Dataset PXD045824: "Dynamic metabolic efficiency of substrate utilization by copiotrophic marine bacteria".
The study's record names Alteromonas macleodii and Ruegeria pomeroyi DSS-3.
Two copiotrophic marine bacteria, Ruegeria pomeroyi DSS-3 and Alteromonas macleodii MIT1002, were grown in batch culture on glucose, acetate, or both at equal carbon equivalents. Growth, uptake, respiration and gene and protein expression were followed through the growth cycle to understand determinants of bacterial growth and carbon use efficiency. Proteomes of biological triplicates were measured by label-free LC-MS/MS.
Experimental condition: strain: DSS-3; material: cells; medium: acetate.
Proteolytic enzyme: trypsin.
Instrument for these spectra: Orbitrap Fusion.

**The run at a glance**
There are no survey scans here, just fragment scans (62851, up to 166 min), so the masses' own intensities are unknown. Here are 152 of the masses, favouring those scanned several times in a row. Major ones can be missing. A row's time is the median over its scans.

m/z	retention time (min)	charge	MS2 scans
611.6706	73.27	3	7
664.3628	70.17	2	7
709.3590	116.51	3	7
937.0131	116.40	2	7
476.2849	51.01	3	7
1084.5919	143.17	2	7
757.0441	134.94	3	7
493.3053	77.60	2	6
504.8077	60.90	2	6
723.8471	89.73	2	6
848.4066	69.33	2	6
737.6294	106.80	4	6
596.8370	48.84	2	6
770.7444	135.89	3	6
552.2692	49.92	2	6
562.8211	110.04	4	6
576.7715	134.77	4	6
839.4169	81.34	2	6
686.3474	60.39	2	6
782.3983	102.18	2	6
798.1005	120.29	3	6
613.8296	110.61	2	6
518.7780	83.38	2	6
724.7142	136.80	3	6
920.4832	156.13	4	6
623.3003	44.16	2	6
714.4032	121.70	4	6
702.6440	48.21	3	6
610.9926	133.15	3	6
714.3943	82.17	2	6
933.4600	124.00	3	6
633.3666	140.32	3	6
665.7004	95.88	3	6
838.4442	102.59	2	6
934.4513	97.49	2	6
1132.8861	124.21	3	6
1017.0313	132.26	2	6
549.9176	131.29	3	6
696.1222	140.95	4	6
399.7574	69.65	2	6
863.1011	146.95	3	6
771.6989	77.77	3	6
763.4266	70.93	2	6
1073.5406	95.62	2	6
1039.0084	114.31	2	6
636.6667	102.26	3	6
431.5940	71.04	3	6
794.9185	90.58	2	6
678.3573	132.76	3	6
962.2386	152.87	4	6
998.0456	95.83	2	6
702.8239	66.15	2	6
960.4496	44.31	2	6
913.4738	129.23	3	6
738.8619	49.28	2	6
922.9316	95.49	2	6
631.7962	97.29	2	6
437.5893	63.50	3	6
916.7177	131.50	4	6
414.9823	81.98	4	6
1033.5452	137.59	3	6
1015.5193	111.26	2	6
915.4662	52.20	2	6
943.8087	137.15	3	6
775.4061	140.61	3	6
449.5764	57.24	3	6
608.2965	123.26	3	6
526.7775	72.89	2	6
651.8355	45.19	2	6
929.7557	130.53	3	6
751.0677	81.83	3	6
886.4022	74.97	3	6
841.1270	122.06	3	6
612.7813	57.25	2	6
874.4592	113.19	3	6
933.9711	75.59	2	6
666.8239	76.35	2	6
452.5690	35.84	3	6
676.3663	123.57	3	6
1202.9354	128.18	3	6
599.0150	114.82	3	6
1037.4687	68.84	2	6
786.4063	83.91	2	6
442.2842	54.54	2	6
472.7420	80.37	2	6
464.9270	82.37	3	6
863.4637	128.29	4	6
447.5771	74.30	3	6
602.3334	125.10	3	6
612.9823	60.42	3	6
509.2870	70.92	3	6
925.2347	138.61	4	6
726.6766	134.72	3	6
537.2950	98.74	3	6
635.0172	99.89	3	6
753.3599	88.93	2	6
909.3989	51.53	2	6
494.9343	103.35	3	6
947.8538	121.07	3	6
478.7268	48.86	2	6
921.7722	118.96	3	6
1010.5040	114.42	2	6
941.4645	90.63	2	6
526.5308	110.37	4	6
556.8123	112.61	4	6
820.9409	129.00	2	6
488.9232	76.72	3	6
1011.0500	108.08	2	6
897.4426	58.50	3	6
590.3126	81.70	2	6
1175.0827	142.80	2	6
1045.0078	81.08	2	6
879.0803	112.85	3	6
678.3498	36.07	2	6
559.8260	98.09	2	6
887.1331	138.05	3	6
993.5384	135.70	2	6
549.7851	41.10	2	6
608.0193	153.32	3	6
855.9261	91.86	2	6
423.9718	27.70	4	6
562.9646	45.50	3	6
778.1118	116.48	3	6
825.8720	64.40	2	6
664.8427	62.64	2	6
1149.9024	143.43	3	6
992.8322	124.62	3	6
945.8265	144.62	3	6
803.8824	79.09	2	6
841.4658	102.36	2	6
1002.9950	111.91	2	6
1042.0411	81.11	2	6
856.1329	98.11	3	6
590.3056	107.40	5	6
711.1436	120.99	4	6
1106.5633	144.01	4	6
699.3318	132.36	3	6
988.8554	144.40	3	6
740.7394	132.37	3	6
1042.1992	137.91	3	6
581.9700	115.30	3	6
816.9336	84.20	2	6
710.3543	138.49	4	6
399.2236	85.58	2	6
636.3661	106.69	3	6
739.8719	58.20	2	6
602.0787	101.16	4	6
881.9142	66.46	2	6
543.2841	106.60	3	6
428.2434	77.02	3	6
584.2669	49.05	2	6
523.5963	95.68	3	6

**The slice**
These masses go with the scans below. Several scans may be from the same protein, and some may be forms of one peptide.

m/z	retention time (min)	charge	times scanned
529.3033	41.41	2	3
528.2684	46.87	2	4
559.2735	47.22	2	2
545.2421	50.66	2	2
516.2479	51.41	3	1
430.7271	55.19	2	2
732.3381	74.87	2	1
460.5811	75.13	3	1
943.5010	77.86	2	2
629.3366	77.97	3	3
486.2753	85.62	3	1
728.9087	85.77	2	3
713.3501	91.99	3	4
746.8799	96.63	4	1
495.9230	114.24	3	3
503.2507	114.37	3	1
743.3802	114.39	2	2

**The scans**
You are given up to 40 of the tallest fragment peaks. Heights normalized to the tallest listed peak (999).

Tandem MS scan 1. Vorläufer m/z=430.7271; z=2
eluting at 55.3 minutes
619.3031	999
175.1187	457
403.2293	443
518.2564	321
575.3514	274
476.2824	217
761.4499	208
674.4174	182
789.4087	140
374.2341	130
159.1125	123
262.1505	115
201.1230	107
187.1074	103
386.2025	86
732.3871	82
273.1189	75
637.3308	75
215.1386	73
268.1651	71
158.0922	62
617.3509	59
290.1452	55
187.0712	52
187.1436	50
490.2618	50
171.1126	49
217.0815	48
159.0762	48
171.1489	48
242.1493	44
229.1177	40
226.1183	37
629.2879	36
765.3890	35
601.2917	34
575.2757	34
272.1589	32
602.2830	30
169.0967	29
Likeliest peptide: AGITDLDR
Match probability: 0.99
From: Fructose-1,6-bisphosphatase (glpX, A0A850LJY3)
What each peak is: {"y1-17": 158.0922, "GI internal": 171.1126, "y1": 175.1187, "IT-28 internal": 187.1436, "DL-28 internal": 201.1230, "IT internal": 215.1386, "TD internal": 217.0815, "DL internal": 229.1177, "b3": 242.1493, "GIT internal": 272.1589, "y2-17": 273.1189, "y2": 290.1452, "y3-17": 386.2025, "y3": 403.2293, "y4": 518.2564, "y5-18": 601.2917, "y5-17": 602.2830, "y5": 619.3031, "y6": 732.3871, "y7": 789.4087}
Likely co-fragmented peptide: VSVVSTIR (2+, m/z 430.76): b2 187.1074, y4 476.2824, y5 575.3514, y6 674.4174, y7 761.4499

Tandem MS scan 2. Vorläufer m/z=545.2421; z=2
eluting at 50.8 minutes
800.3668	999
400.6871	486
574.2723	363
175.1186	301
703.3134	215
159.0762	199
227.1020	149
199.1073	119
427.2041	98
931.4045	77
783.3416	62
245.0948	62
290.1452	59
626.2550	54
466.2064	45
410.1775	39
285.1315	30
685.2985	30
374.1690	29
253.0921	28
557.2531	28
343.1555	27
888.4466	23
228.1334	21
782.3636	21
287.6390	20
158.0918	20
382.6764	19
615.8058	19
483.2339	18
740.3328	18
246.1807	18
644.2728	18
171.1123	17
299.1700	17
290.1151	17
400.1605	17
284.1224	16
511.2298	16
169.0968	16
Likeliest peptide: SAMPEFHDR
Match probability: 0.99
From: Fructose-1,6-bisphosphatase (glpX, A0A850LJY3)
What each peak is: {"y1-17": 158.0918, "b2": 159.0762, "y1": 175.1186, "PE-28 internal": 199.1073, "PE internal": 227.1020, "HD internal": 253.0921, "FH internal": 285.1315, "y4^2": 287.6390, "b3": 290.1151, "y2": 290.1452, "y5-18^2": 343.1555, "PEF internal": 374.1690, "FHD internal": 400.1605, "y6^2": 400.6871, "y3-17": 410.1775, "y3": 427.2041, "y7^2": 466.2064, "PEFH internal": 511.2298, "y4": 574.2723, "PEFHD internal": 626.2550, "y5-18": 685.2985, "y5": 703.3134, "y6-18": 782.3636, "y6-17": 783.3416, "y6": 800.3668, "y7": 931.4045}

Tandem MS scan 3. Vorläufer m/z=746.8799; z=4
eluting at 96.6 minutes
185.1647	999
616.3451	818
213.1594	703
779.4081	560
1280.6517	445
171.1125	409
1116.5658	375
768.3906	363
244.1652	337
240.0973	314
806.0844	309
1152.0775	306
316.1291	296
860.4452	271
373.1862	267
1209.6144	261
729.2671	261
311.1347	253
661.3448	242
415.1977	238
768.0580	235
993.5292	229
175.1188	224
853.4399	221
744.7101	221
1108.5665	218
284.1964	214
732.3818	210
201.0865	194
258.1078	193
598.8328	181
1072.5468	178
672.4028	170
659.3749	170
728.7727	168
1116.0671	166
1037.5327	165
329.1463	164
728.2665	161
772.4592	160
Likeliest peptide: VAEQAALASASLIGRGDEKAADQAAVNAMR
Match probability: 0.90
From: Fructose-1,6-bisphosphatase (glpX, A0A850LJY3)
What each peak is: {"b2": 171.1125, "y1": 175.1188, "y6": 661.3448, "y7": 732.3818, "y23^3": 768.0580, "y23^3 isotope": 768.3906, "y8": 860.4452, "y21^2": 1072.5468, "y22^2": 1116.0671, "y22^2 isotope": 1116.5658}

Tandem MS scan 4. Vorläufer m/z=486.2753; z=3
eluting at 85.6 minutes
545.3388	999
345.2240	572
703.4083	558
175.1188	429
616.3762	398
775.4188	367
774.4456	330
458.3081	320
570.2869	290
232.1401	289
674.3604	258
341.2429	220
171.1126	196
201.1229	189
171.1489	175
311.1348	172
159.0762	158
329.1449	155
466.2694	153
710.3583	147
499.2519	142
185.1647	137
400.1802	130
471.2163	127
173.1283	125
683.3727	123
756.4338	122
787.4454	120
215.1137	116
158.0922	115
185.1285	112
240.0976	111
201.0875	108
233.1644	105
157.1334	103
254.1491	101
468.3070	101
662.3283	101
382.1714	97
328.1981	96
Likeliest peptide: VAEQAALASASLIGR
Match probability: 0.99
From: Fructose-1,6-bisphosphatase (glpX, A0A850LJY3)
What each peak is: {"AL-28 internal": 157.1334, "y1-17": 158.0922, "AS internal": 159.0762, "b2": 171.1126, "SL-28 internal": 173.1283, "y1": 175.1188, "AL internal": 185.1285, "AE internal": 201.0875, "SL internal": 201.1229, "y2-17": 215.1137, "y2": 232.1401, "AEQ-18 internal": 311.1348, "y3-17": 328.1981, "AEQ internal": 329.1449, "y3": 345.2240, "AEQA internal": 400.1802, "y4": 458.3081, "b5": 499.2519, "y5": 545.3388, "b6": 570.2869, "y6": 616.3762, "b7": 683.3727, "y7": 703.4083, "y8-18": 756.4338, "y8": 774.4456}

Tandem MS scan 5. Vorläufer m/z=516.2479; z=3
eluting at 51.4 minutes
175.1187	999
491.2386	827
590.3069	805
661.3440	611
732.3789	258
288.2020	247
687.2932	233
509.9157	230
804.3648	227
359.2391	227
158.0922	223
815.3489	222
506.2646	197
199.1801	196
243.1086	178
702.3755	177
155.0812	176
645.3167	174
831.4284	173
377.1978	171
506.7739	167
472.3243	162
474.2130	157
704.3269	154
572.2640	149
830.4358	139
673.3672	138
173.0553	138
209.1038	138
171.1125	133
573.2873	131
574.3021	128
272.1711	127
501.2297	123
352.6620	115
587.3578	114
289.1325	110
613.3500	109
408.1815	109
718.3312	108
Relative to scan 3, the neutral mass is about 1437.77 Da lighter. Recurring here: that scan's y1, y6 and y7.
Likeliest peptide: GDEKAADQAAVNAMR
Match probability: 0.99
From: Fructose-1,6-bisphosphatase (glpX, A0A850LJY3)
What each peak is: {"y1-17": 158.0922, "AV internal": 171.1125, "b2": 173.0553, "y1": 175.1187, "y2-17": 289.1325, "y3": 377.1978, "b8^2": 408.1815, "y4-17": 474.2130, "y4": 491.2386, "b5": 501.2297, "b6": 572.2640, "y5": 590.3069, "y6": 661.3440, "b7": 687.2932, "y7": 732.3789, "b8": 815.3489}

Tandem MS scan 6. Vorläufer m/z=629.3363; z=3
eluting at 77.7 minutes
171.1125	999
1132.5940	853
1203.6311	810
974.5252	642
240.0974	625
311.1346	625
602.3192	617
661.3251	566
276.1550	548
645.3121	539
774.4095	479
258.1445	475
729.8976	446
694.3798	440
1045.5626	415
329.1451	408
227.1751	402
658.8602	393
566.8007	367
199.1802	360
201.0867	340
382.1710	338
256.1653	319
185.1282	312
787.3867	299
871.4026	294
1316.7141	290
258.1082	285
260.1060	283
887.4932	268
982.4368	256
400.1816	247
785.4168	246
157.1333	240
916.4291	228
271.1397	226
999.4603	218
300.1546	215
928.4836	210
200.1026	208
Compared with scan 4, the neutral mass is about 429.18 Da heavier. Shared peaks include that scan's b2. Moved by the same mass: scan 4's y2 to 661.3251 (y6 here), y3 to 774.4095 (y7 here), y4 to 887.4932 (y8 here), y5 to 974.5252 (y9 here), y6 to 1045.5626 (y10 here).
Likeliest peptide: VAEQAALASASLIGRGDEK
Match probability: 0.99
From: Fructose-1,6-bisphosphatase (glpX, A0A850LJY3)
What each peak is: {"AL-28 internal": 157.1333, "b2": 171.1125, "AL internal": 185.1282, "LI-28 internal": 199.1802, "QA internal": 200.1026, "AE internal": 201.0867, "LI internal": 227.1751, "EQ-18 internal": 240.0974, "AAL internal": 256.1653, "EQ internal": 258.1082, "y2-18": 258.1445, "QAA internal": 271.1397, "y2": 276.1550, "b3": 300.1546, "AEQ-18 internal": 311.1346, "AEQ internal": 329.1451, "AEQA internal": 400.1816, "y11^2": 566.8007, "y12^2": 602.3192, "y13^2": 658.8602, "y6": 661.3251, "y14^2": 694.3798, "y15^2": 729.8976, "y7": 774.4095, "y16-17^2": 785.4168, "y8": 887.4932, "y9": 974.5252, "y10": 1045.5626, "y11": 1132.5940, "y12": 1203.6311, "y13": 1316.7141}

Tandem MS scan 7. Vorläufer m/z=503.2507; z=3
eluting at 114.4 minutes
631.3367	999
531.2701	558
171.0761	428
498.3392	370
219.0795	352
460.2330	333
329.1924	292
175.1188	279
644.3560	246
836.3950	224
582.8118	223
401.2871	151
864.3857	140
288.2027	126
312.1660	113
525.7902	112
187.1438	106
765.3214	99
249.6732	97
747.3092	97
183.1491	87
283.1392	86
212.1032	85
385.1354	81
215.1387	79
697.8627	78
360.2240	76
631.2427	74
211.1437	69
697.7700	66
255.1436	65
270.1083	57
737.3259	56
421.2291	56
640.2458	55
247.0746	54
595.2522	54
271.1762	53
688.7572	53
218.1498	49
Likeliest peptide: unidentified

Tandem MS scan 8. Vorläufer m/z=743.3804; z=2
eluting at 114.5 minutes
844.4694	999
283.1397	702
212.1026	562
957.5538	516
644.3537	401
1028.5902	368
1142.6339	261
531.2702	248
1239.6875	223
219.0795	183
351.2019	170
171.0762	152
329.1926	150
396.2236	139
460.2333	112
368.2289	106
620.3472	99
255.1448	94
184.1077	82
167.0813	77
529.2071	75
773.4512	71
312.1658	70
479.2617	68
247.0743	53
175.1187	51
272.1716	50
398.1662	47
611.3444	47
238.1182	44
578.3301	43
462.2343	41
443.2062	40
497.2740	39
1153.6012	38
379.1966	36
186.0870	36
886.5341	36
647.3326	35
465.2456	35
Likeliest peptide: DMPNALTVIAMGPR
Match probability: 0.99
From: Fructose-1,6-bisphosphatase (glpX, A0A850LJY3)
What each peak is: {"y1": 175.1187, "PN-28 internal": 184.1077, "NA internal": 186.0870, "PN internal": 212.1026, "a2": 219.0795, "b2": 247.0743, "y2-17": 255.1448, "y2": 272.1716, "PNA internal": 283.1397, "y3-17": 312.1658, "y3": 329.1926, "PNAL internal": 396.2236, "y4-17": 443.2062, "y4": 460.2333, "PNALT internal": 497.2740, "b5": 529.2071, "y5": 531.2702, "y12-18^2": 611.3444, "y12^2": 620.3472, "y6": 644.3537, "y8": 844.4694, "y9": 957.5538, "y10": 1028.5902, "y11": 1142.6339, "y12": 1239.6875}

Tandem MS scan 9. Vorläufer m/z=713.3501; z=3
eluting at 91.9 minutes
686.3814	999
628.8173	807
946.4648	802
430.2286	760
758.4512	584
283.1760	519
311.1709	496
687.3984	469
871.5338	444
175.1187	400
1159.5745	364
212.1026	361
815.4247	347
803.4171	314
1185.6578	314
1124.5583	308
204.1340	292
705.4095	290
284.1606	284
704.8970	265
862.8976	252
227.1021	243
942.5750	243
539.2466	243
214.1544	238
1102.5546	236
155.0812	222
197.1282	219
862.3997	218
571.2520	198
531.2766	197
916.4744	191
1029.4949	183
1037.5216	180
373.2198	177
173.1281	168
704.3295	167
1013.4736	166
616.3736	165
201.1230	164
Likeliest peptide: not identified
Some peaks fit a peptide that may have been co-isolated: QLDQALAATGVLAR (2+, m/z 713.90): y1 175.1187, y6 616.3736, y8 758.4512, y9 871.5338, y10 942.5750, y12 1185.6578

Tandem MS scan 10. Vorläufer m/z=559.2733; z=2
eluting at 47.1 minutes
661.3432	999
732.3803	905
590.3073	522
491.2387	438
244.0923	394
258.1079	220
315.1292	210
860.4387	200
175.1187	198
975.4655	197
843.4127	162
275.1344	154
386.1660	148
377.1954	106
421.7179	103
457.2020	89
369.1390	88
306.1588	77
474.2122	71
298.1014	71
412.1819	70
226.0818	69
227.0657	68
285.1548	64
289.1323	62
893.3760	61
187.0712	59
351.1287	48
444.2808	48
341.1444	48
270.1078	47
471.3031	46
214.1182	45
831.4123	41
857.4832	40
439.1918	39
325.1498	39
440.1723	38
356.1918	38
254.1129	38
Against scan 5, this peptide measures about 429.19 Da lighter. The peaks in common include that scan's y1, y3, y4, y5, y6 and y7. Shifted by that mass: scan 5's b7 to 258.1079 (b3 here), b8 to 386.1660 (b4 here).
Likeliest peptide: AADQAAVNAMR
Match probability: 0.99
From: Fructose-1,6-bisphosphatase (glpX, A0A850LJY3)
What each peak is: {"y1": 175.1187, "AD internal": 187.0712, "VN internal": 214.1182, "DQ internal": 244.0923, "b3": 258.1079, "AVN internal": 285.1548, "y2-17": 289.1323, "y2": 306.1588, "ADQ internal": 315.1292, "AAVN internal": 356.1918, "b4-17": 369.1390, "y3": 377.1954, "b4": 386.1660, "b5-18": 439.1918, "b5-17": 440.1723, "b5": 457.2020, "y4-17": 474.2122, "y4": 491.2387, "y5": 590.3073, "y6": 661.3432, "y7": 732.3803, "y8-17": 843.4127, "y8": 860.4387, "y9": 975.4655}

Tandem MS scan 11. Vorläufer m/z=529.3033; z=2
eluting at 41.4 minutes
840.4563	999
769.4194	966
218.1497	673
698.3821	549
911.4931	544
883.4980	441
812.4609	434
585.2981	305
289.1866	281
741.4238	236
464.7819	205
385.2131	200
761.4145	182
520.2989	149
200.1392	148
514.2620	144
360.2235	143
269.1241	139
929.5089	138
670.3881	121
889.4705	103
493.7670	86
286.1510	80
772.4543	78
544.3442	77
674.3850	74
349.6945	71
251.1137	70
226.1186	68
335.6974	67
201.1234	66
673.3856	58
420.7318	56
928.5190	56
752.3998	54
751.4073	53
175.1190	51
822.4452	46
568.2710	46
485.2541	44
Likeliest peptide: ERVEALAAAK
Match probability: 0.99
From: Fructose-1,6-bisphosphatase (glpX, A0A850LJY3)
What each peak is: {"y2-18": 200.1392, "y2-17": 201.1234, "y2": 218.1497, "b2-17": 269.1241, "b2": 286.1510, "y3": 289.1866, "b6^2": 349.6945, "y4": 360.2235, "b8^2": 420.7318, "y9^2": 464.7819, "b4": 514.2620, "prec-18^2": 520.2989, "y6": 544.3442, "b5-17": 568.2710, "b5": 585.2981, "a6": 670.3881, "y7": 673.3856, "b6": 698.3821, "a7": 741.4238, "b7-18": 751.4073, "b7-17": 752.3998, "b7": 769.4194, "y8": 772.4543, "a8": 812.4609, "b8-18": 822.4452, "b8": 840.4563, "a9": 883.4980, "b9": 911.4931}

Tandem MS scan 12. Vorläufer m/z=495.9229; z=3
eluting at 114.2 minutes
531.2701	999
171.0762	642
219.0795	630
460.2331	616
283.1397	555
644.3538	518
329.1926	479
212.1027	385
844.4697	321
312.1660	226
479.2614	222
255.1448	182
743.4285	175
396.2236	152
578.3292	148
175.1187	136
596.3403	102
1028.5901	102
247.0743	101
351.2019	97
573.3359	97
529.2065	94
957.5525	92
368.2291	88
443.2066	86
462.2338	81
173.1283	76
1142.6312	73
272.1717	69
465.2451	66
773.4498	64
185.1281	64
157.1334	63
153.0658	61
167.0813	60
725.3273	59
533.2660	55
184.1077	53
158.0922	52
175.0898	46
The same neutral mass as scan 8, at another charge and at about the same time. Recurring here: that scan's y3, y4, y5, y6, y8, y9, y10 and y11.
Likeliest peptide: DMPNALTVIAMGPR
Match probability: 0.99
From: Fructose-1,6-bisphosphatase (glpX, A0A850LJY3)
What each peak is: {"AL-28 internal": 157.1334, "y1-17": 158.0922, "y1": 175.1187, "PN-28 internal": 184.1077, "AL internal": 185.1281, "PN internal": 212.1027, "a2": 219.0795, "b2": 247.0743, "y2-17": 255.1448, "y2": 272.1717, "PNA internal": 283.1397, "y3-17": 312.1660, "y3": 329.1926, "PNAL internal": 396.2236, "y4-17": 443.2066, "y4": 460.2331, "b5": 529.2065, "y5": 531.2701, "PNALTV internal": 596.3403, "y6": 644.3538, "b7-18": 725.3273, "y7": 743.4285, "y8": 844.4697, "y9": 957.5525, "y10": 1028.5901, "y11": 1142.6312}

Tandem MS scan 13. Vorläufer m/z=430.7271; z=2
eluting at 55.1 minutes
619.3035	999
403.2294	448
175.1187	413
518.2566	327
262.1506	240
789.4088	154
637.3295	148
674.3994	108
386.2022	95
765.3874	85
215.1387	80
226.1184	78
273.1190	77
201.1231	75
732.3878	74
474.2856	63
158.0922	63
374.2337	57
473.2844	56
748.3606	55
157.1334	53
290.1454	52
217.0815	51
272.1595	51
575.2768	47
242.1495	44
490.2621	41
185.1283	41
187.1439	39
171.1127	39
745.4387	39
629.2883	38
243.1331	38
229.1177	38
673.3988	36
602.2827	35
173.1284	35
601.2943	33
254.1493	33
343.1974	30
Same precursor as scan 1 and at about the same time. Shared peaks include that scan's b3, y1, y2, y3, y4, y5, y6 and y7.
Likeliest peptide: AGITDLDR
Match probability: 0.99
From: Fructose-1,6-bisphosphatase (glpX, A0A850LJY3)
What each peak is: {"y1-17": 158.0922, "GI internal": 171.1127, "y1": 175.1187, "IT-28 internal": 187.1439, "DL-28 internal": 201.1231, "IT internal": 215.1387, "TD internal": 217.0815, "DL internal": 229.1177, "b3": 242.1495, "GIT-18 internal": 254.1493, "GIT internal": 272.1595, "y2-17": 273.1190, "y2": 290.1454, "b4": 343.1974, "y3-17": 386.2022, "y3": 403.2294, "y4": 518.2566, "y5-18": 601.2943, "y5-17": 602.2827, "y5": 619.3035, "y6": 732.3878, "y7": 789.4088}

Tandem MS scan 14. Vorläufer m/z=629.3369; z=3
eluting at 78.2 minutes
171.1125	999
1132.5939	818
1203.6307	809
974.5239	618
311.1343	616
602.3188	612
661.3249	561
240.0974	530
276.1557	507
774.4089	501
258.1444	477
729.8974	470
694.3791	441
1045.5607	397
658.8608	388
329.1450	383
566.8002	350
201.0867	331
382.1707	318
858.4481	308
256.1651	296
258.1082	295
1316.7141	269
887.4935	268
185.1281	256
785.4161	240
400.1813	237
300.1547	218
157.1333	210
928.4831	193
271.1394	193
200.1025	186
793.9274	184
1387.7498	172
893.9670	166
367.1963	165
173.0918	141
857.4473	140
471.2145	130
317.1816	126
The same precursor as scan 6. Shared peaks include scan 6's y11, y11^2, y12, y12^2, y13, y13^2, y14^2 and y15^2.
Likeliest peptide: VAEQAALASASLIGRGDEK
Match probability: 0.99
From: Fructose-1,6-bisphosphatase (glpX, A0A850LJY3)
What each peak is: {"AL-28 internal": 157.1333, "b2": 171.1125, "AE-28 internal": 173.0918, "AL internal": 185.1281, "QA internal": 200.1025, "AE internal": 201.0867, "EQ-18 internal": 240.0974, "AAL internal": 256.1651, "EQ internal": 258.1082, "y2-18": 258.1444, "QAA internal": 271.1394, "y2": 276.1557, "b3": 300.1547, "AEQ-18 internal": 311.1343, "AEQ internal": 329.1450, "AEQA internal": 400.1813, "y11^2": 566.8002, "y12^2": 602.3188, "y13^2": 658.8608, "y6": 661.3249, "y14^2": 694.3791, "y15^2": 729.8974, "y7": 774.4089, "y16-17^2": 785.4161, "y16^2": 793.9274, "y17^2": 858.4481, "y8": 887.4935, "y18^2": 893.9670, "y9": 974.5239, "y10": 1045.5607, "y11": 1132.5939, "y12": 1203.6307, "y13": 1316.7141, "y14": 1387.7498}

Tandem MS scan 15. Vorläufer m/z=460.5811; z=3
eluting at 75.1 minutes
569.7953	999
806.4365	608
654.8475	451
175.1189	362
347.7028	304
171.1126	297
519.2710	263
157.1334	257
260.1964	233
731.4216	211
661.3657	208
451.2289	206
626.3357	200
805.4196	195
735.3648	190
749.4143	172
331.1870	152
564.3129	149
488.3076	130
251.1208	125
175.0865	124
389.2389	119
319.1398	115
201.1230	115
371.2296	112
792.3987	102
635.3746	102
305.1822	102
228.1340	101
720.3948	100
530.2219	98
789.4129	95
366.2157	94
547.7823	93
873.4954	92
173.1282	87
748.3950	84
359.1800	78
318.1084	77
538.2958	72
Likeliest peptide: AGITDLDRVYTR
Match probability: 0.99
From: Fructose-1,6-bisphosphatase (glpX, A0A850LJY3)
What each peak is: {"y1": 175.1189, "y5^2": 347.7028, "y8^2": 519.2710, "y4": 538.2958, "y9^2": 569.7953, "y10^2": 626.3357, "y11^2": 654.8475, "y6-17": 792.3987}
Likely co-fragmented peptide: IGNFVEIK (2+, m/z 460.27): b2 171.1126, y2 260.1964, y3 389.2389, y4 488.3076, y5 635.3746, y6 749.4143, y7 806.4365

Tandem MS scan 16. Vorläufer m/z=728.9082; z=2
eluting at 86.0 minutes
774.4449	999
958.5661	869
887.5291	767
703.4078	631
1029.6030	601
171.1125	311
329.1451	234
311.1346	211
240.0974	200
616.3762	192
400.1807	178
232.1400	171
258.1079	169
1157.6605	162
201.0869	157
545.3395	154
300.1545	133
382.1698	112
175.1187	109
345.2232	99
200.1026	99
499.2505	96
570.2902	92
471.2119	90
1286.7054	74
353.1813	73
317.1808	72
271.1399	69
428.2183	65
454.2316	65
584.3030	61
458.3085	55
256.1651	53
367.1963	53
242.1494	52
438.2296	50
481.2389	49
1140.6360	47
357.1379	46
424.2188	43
The same neutral mass as scan 4, at another charge and at about the same time. Shared peaks include that scan's y1, y2, y3, y4, y5, y6, y7 and y8.
Likeliest peptide: VAEQAALASASLIGR
Match probability: 0.99
From: Fructose-1,6-bisphosphatase (glpX, A0A850LJY3)
What each peak is: {"b2": 171.1125, "y1": 175.1187, "QA internal": 200.1026, "AE internal": 201.0869, "y2": 232.1400, "EQ-18 internal": 240.0974, "AAL internal": 256.1651, "EQ internal": 258.1079, "QAA internal": 271.1399, "b3": 300.1545, "AEQ-18 internal": 311.1346, "AEQ internal": 329.1451, "y3": 345.2232, "AEQA internal": 400.1807, "y4": 458.3085, "b5-18": 481.2389, "b5": 499.2505, "y5": 545.3395, "b6": 570.2902, "y6": 616.3762, "y7": 703.4078, "y8": 774.4449, "y9": 887.5291, "y10": 958.5661, "y11": 1029.6030, "y12-17": 1140.6360, "y12": 1157.6605, "y13": 1286.7054}

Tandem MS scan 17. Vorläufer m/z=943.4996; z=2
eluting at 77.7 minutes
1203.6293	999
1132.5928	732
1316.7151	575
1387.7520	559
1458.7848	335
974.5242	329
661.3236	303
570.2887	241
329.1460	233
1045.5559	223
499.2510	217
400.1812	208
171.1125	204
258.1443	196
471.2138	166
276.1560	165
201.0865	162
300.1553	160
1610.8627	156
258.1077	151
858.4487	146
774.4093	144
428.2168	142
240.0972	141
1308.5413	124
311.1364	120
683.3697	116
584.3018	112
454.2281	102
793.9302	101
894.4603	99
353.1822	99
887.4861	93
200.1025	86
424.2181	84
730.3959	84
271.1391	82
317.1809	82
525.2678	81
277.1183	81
Same neutral mass as scan 6, in a different charge state and at about the same time. The peaks in common include scan 6's y6, y7, y8, y9, y10, y11, y12 and y13.
Likeliest peptide: VAEQAALASASLIGRGDEK
Match probability: 0.99
From: Fructose-1,6-bisphosphatase (glpX, A0A850LJY3)
What each peak is: {"b2": 171.1125, "QA internal": 200.1025, "AE internal": 201.0865, "EQ-18 internal": 240.0972, "EQ internal": 258.1077, "y2-18": 258.1443, "QAA internal": 271.1391, "y2": 276.1560, "b3": 300.1553, "AEQ-18 internal": 311.1364, "AEQ internal": 329.1460, "AEQA internal": 400.1812, "b4": 428.2168, "b5": 499.2510, "b6": 570.2887, "y6": 661.3236, "b7": 683.3697, "y7": 774.4093, "y16^2": 793.9302, "y17^2": 858.4487, "y8": 887.4861, "b10-18": 894.4603, "y9": 974.5242, "y10": 1045.5559, "y11": 1132.5928, "y12": 1203.6293, "y13": 1316.7151, "y14": 1387.7520, "y15": 1458.7848, "b17": 1610.8627}

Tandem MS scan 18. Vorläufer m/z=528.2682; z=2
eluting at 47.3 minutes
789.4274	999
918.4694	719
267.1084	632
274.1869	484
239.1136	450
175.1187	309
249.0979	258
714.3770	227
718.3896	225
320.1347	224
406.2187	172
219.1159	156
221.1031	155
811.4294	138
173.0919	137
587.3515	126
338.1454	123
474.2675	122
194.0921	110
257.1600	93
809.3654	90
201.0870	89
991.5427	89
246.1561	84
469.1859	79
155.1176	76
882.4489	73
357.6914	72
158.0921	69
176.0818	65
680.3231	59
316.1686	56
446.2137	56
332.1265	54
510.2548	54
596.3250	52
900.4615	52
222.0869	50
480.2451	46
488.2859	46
Likeliest peptide: HEAMIAEVR
Match probability: 0.99
From: Fructose-1,6-bisphosphatase (glpX, A0A850LJY3)
What each peak is: {"y1-17": 158.0921, "EA-28 internal": 173.0919, "y1": 175.1187, "EA internal": 201.0870, "a2": 239.1136, "b2-18": 249.0979, "y2-17": 257.1600, "b2": 267.1084, "y2": 274.1869, "AMI internal": 316.1686, "b3-18": 320.1347, "EAM internal": 332.1265, "b3": 338.1454, "b4": 469.1859, "y4": 474.2675, "y5": 587.3515, "y6": 718.3896, "y7": 789.4274, "y8-18": 900.4615, "y8": 918.4694}

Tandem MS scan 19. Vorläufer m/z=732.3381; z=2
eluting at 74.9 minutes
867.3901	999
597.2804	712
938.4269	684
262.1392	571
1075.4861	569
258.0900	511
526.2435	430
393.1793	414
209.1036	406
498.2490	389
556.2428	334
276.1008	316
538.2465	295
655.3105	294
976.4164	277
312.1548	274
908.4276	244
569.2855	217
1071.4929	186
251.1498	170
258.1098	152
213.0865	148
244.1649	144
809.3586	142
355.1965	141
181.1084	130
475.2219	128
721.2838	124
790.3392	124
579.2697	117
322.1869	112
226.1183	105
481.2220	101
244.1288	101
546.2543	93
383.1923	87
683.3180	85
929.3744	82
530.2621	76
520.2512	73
Likeliest peptide: GSMLHAPDVYMDK
Match probability: 0.99
From: Fructose-1,6-bisphosphatase (glpX, A0A850LJY3)
What each peak is: {"HA-28 internal": 181.1084, "HA internal": 209.1036, "PD internal": 213.0865, "y2-18": 244.1288, "LH internal": 251.1498, "b3-18": 258.0900, "y2": 262.1392, "b3": 276.1008, "PDV internal": 312.1548, "LHA internal": 322.1869, "APDV internal": 383.1923, "y3": 393.1793, "a5": 498.2490, "b5": 526.2435, "y9^2": 538.2465, "y4": 556.2428, "a6": 569.2855, "b6-18": 579.2697, "b6": 597.2804, "y5": 655.3105, "PDVYMD internal": 721.2838, "b8": 809.3586, "y7": 867.3901, "b9": 908.4276, "y8": 938.4269, "b10": 1071.4929, "y9": 1075.4861}

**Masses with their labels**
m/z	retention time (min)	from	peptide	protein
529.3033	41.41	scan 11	ERVEALAAAK	glpX
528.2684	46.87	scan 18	HEAMIAEVR	glpX
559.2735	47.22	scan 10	AADQAAVNAMR	glpX
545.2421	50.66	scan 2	SAMPEFHDR	glpX
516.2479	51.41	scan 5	GDEKAADQAAVNAMR	glpX
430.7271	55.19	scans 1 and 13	AGITDLDR	glpX
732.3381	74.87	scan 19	GSMLHAPDVYMDK	glpX
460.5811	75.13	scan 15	AGITDLDRVYTR	glpX
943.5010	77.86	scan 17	VAEQAALASASLIGRGDEK	glpX
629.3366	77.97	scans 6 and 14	VAEQAALASASLIGRGDEK	glpX
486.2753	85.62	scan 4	VAEQAALASASLIGR	glpX
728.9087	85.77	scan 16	VAEQAALASASLIGR	glpX
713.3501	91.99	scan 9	not assigned	-
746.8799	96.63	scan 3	VAEQAALASASLIGRGDEKAADQAAVNAMR	glpX
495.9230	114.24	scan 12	DMPNALTVIAMGPR	glpX
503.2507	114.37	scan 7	not assigned	-
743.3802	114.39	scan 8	DMPNALTVIAMGPR	glpX

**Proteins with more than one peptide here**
- Scans 1, 2, 3, 4, 5, 6, 8, 10, 11, 12, 13, 14, 15, 16, 17, 18 and 19: 12 peptides of Fructose-1,6-bisphosphatase (glpX, A0A850LJY3). These scans cover residues 2-10, 19-48, 103-129, 149-158, 175-183 and 255-266 of its 320 residues.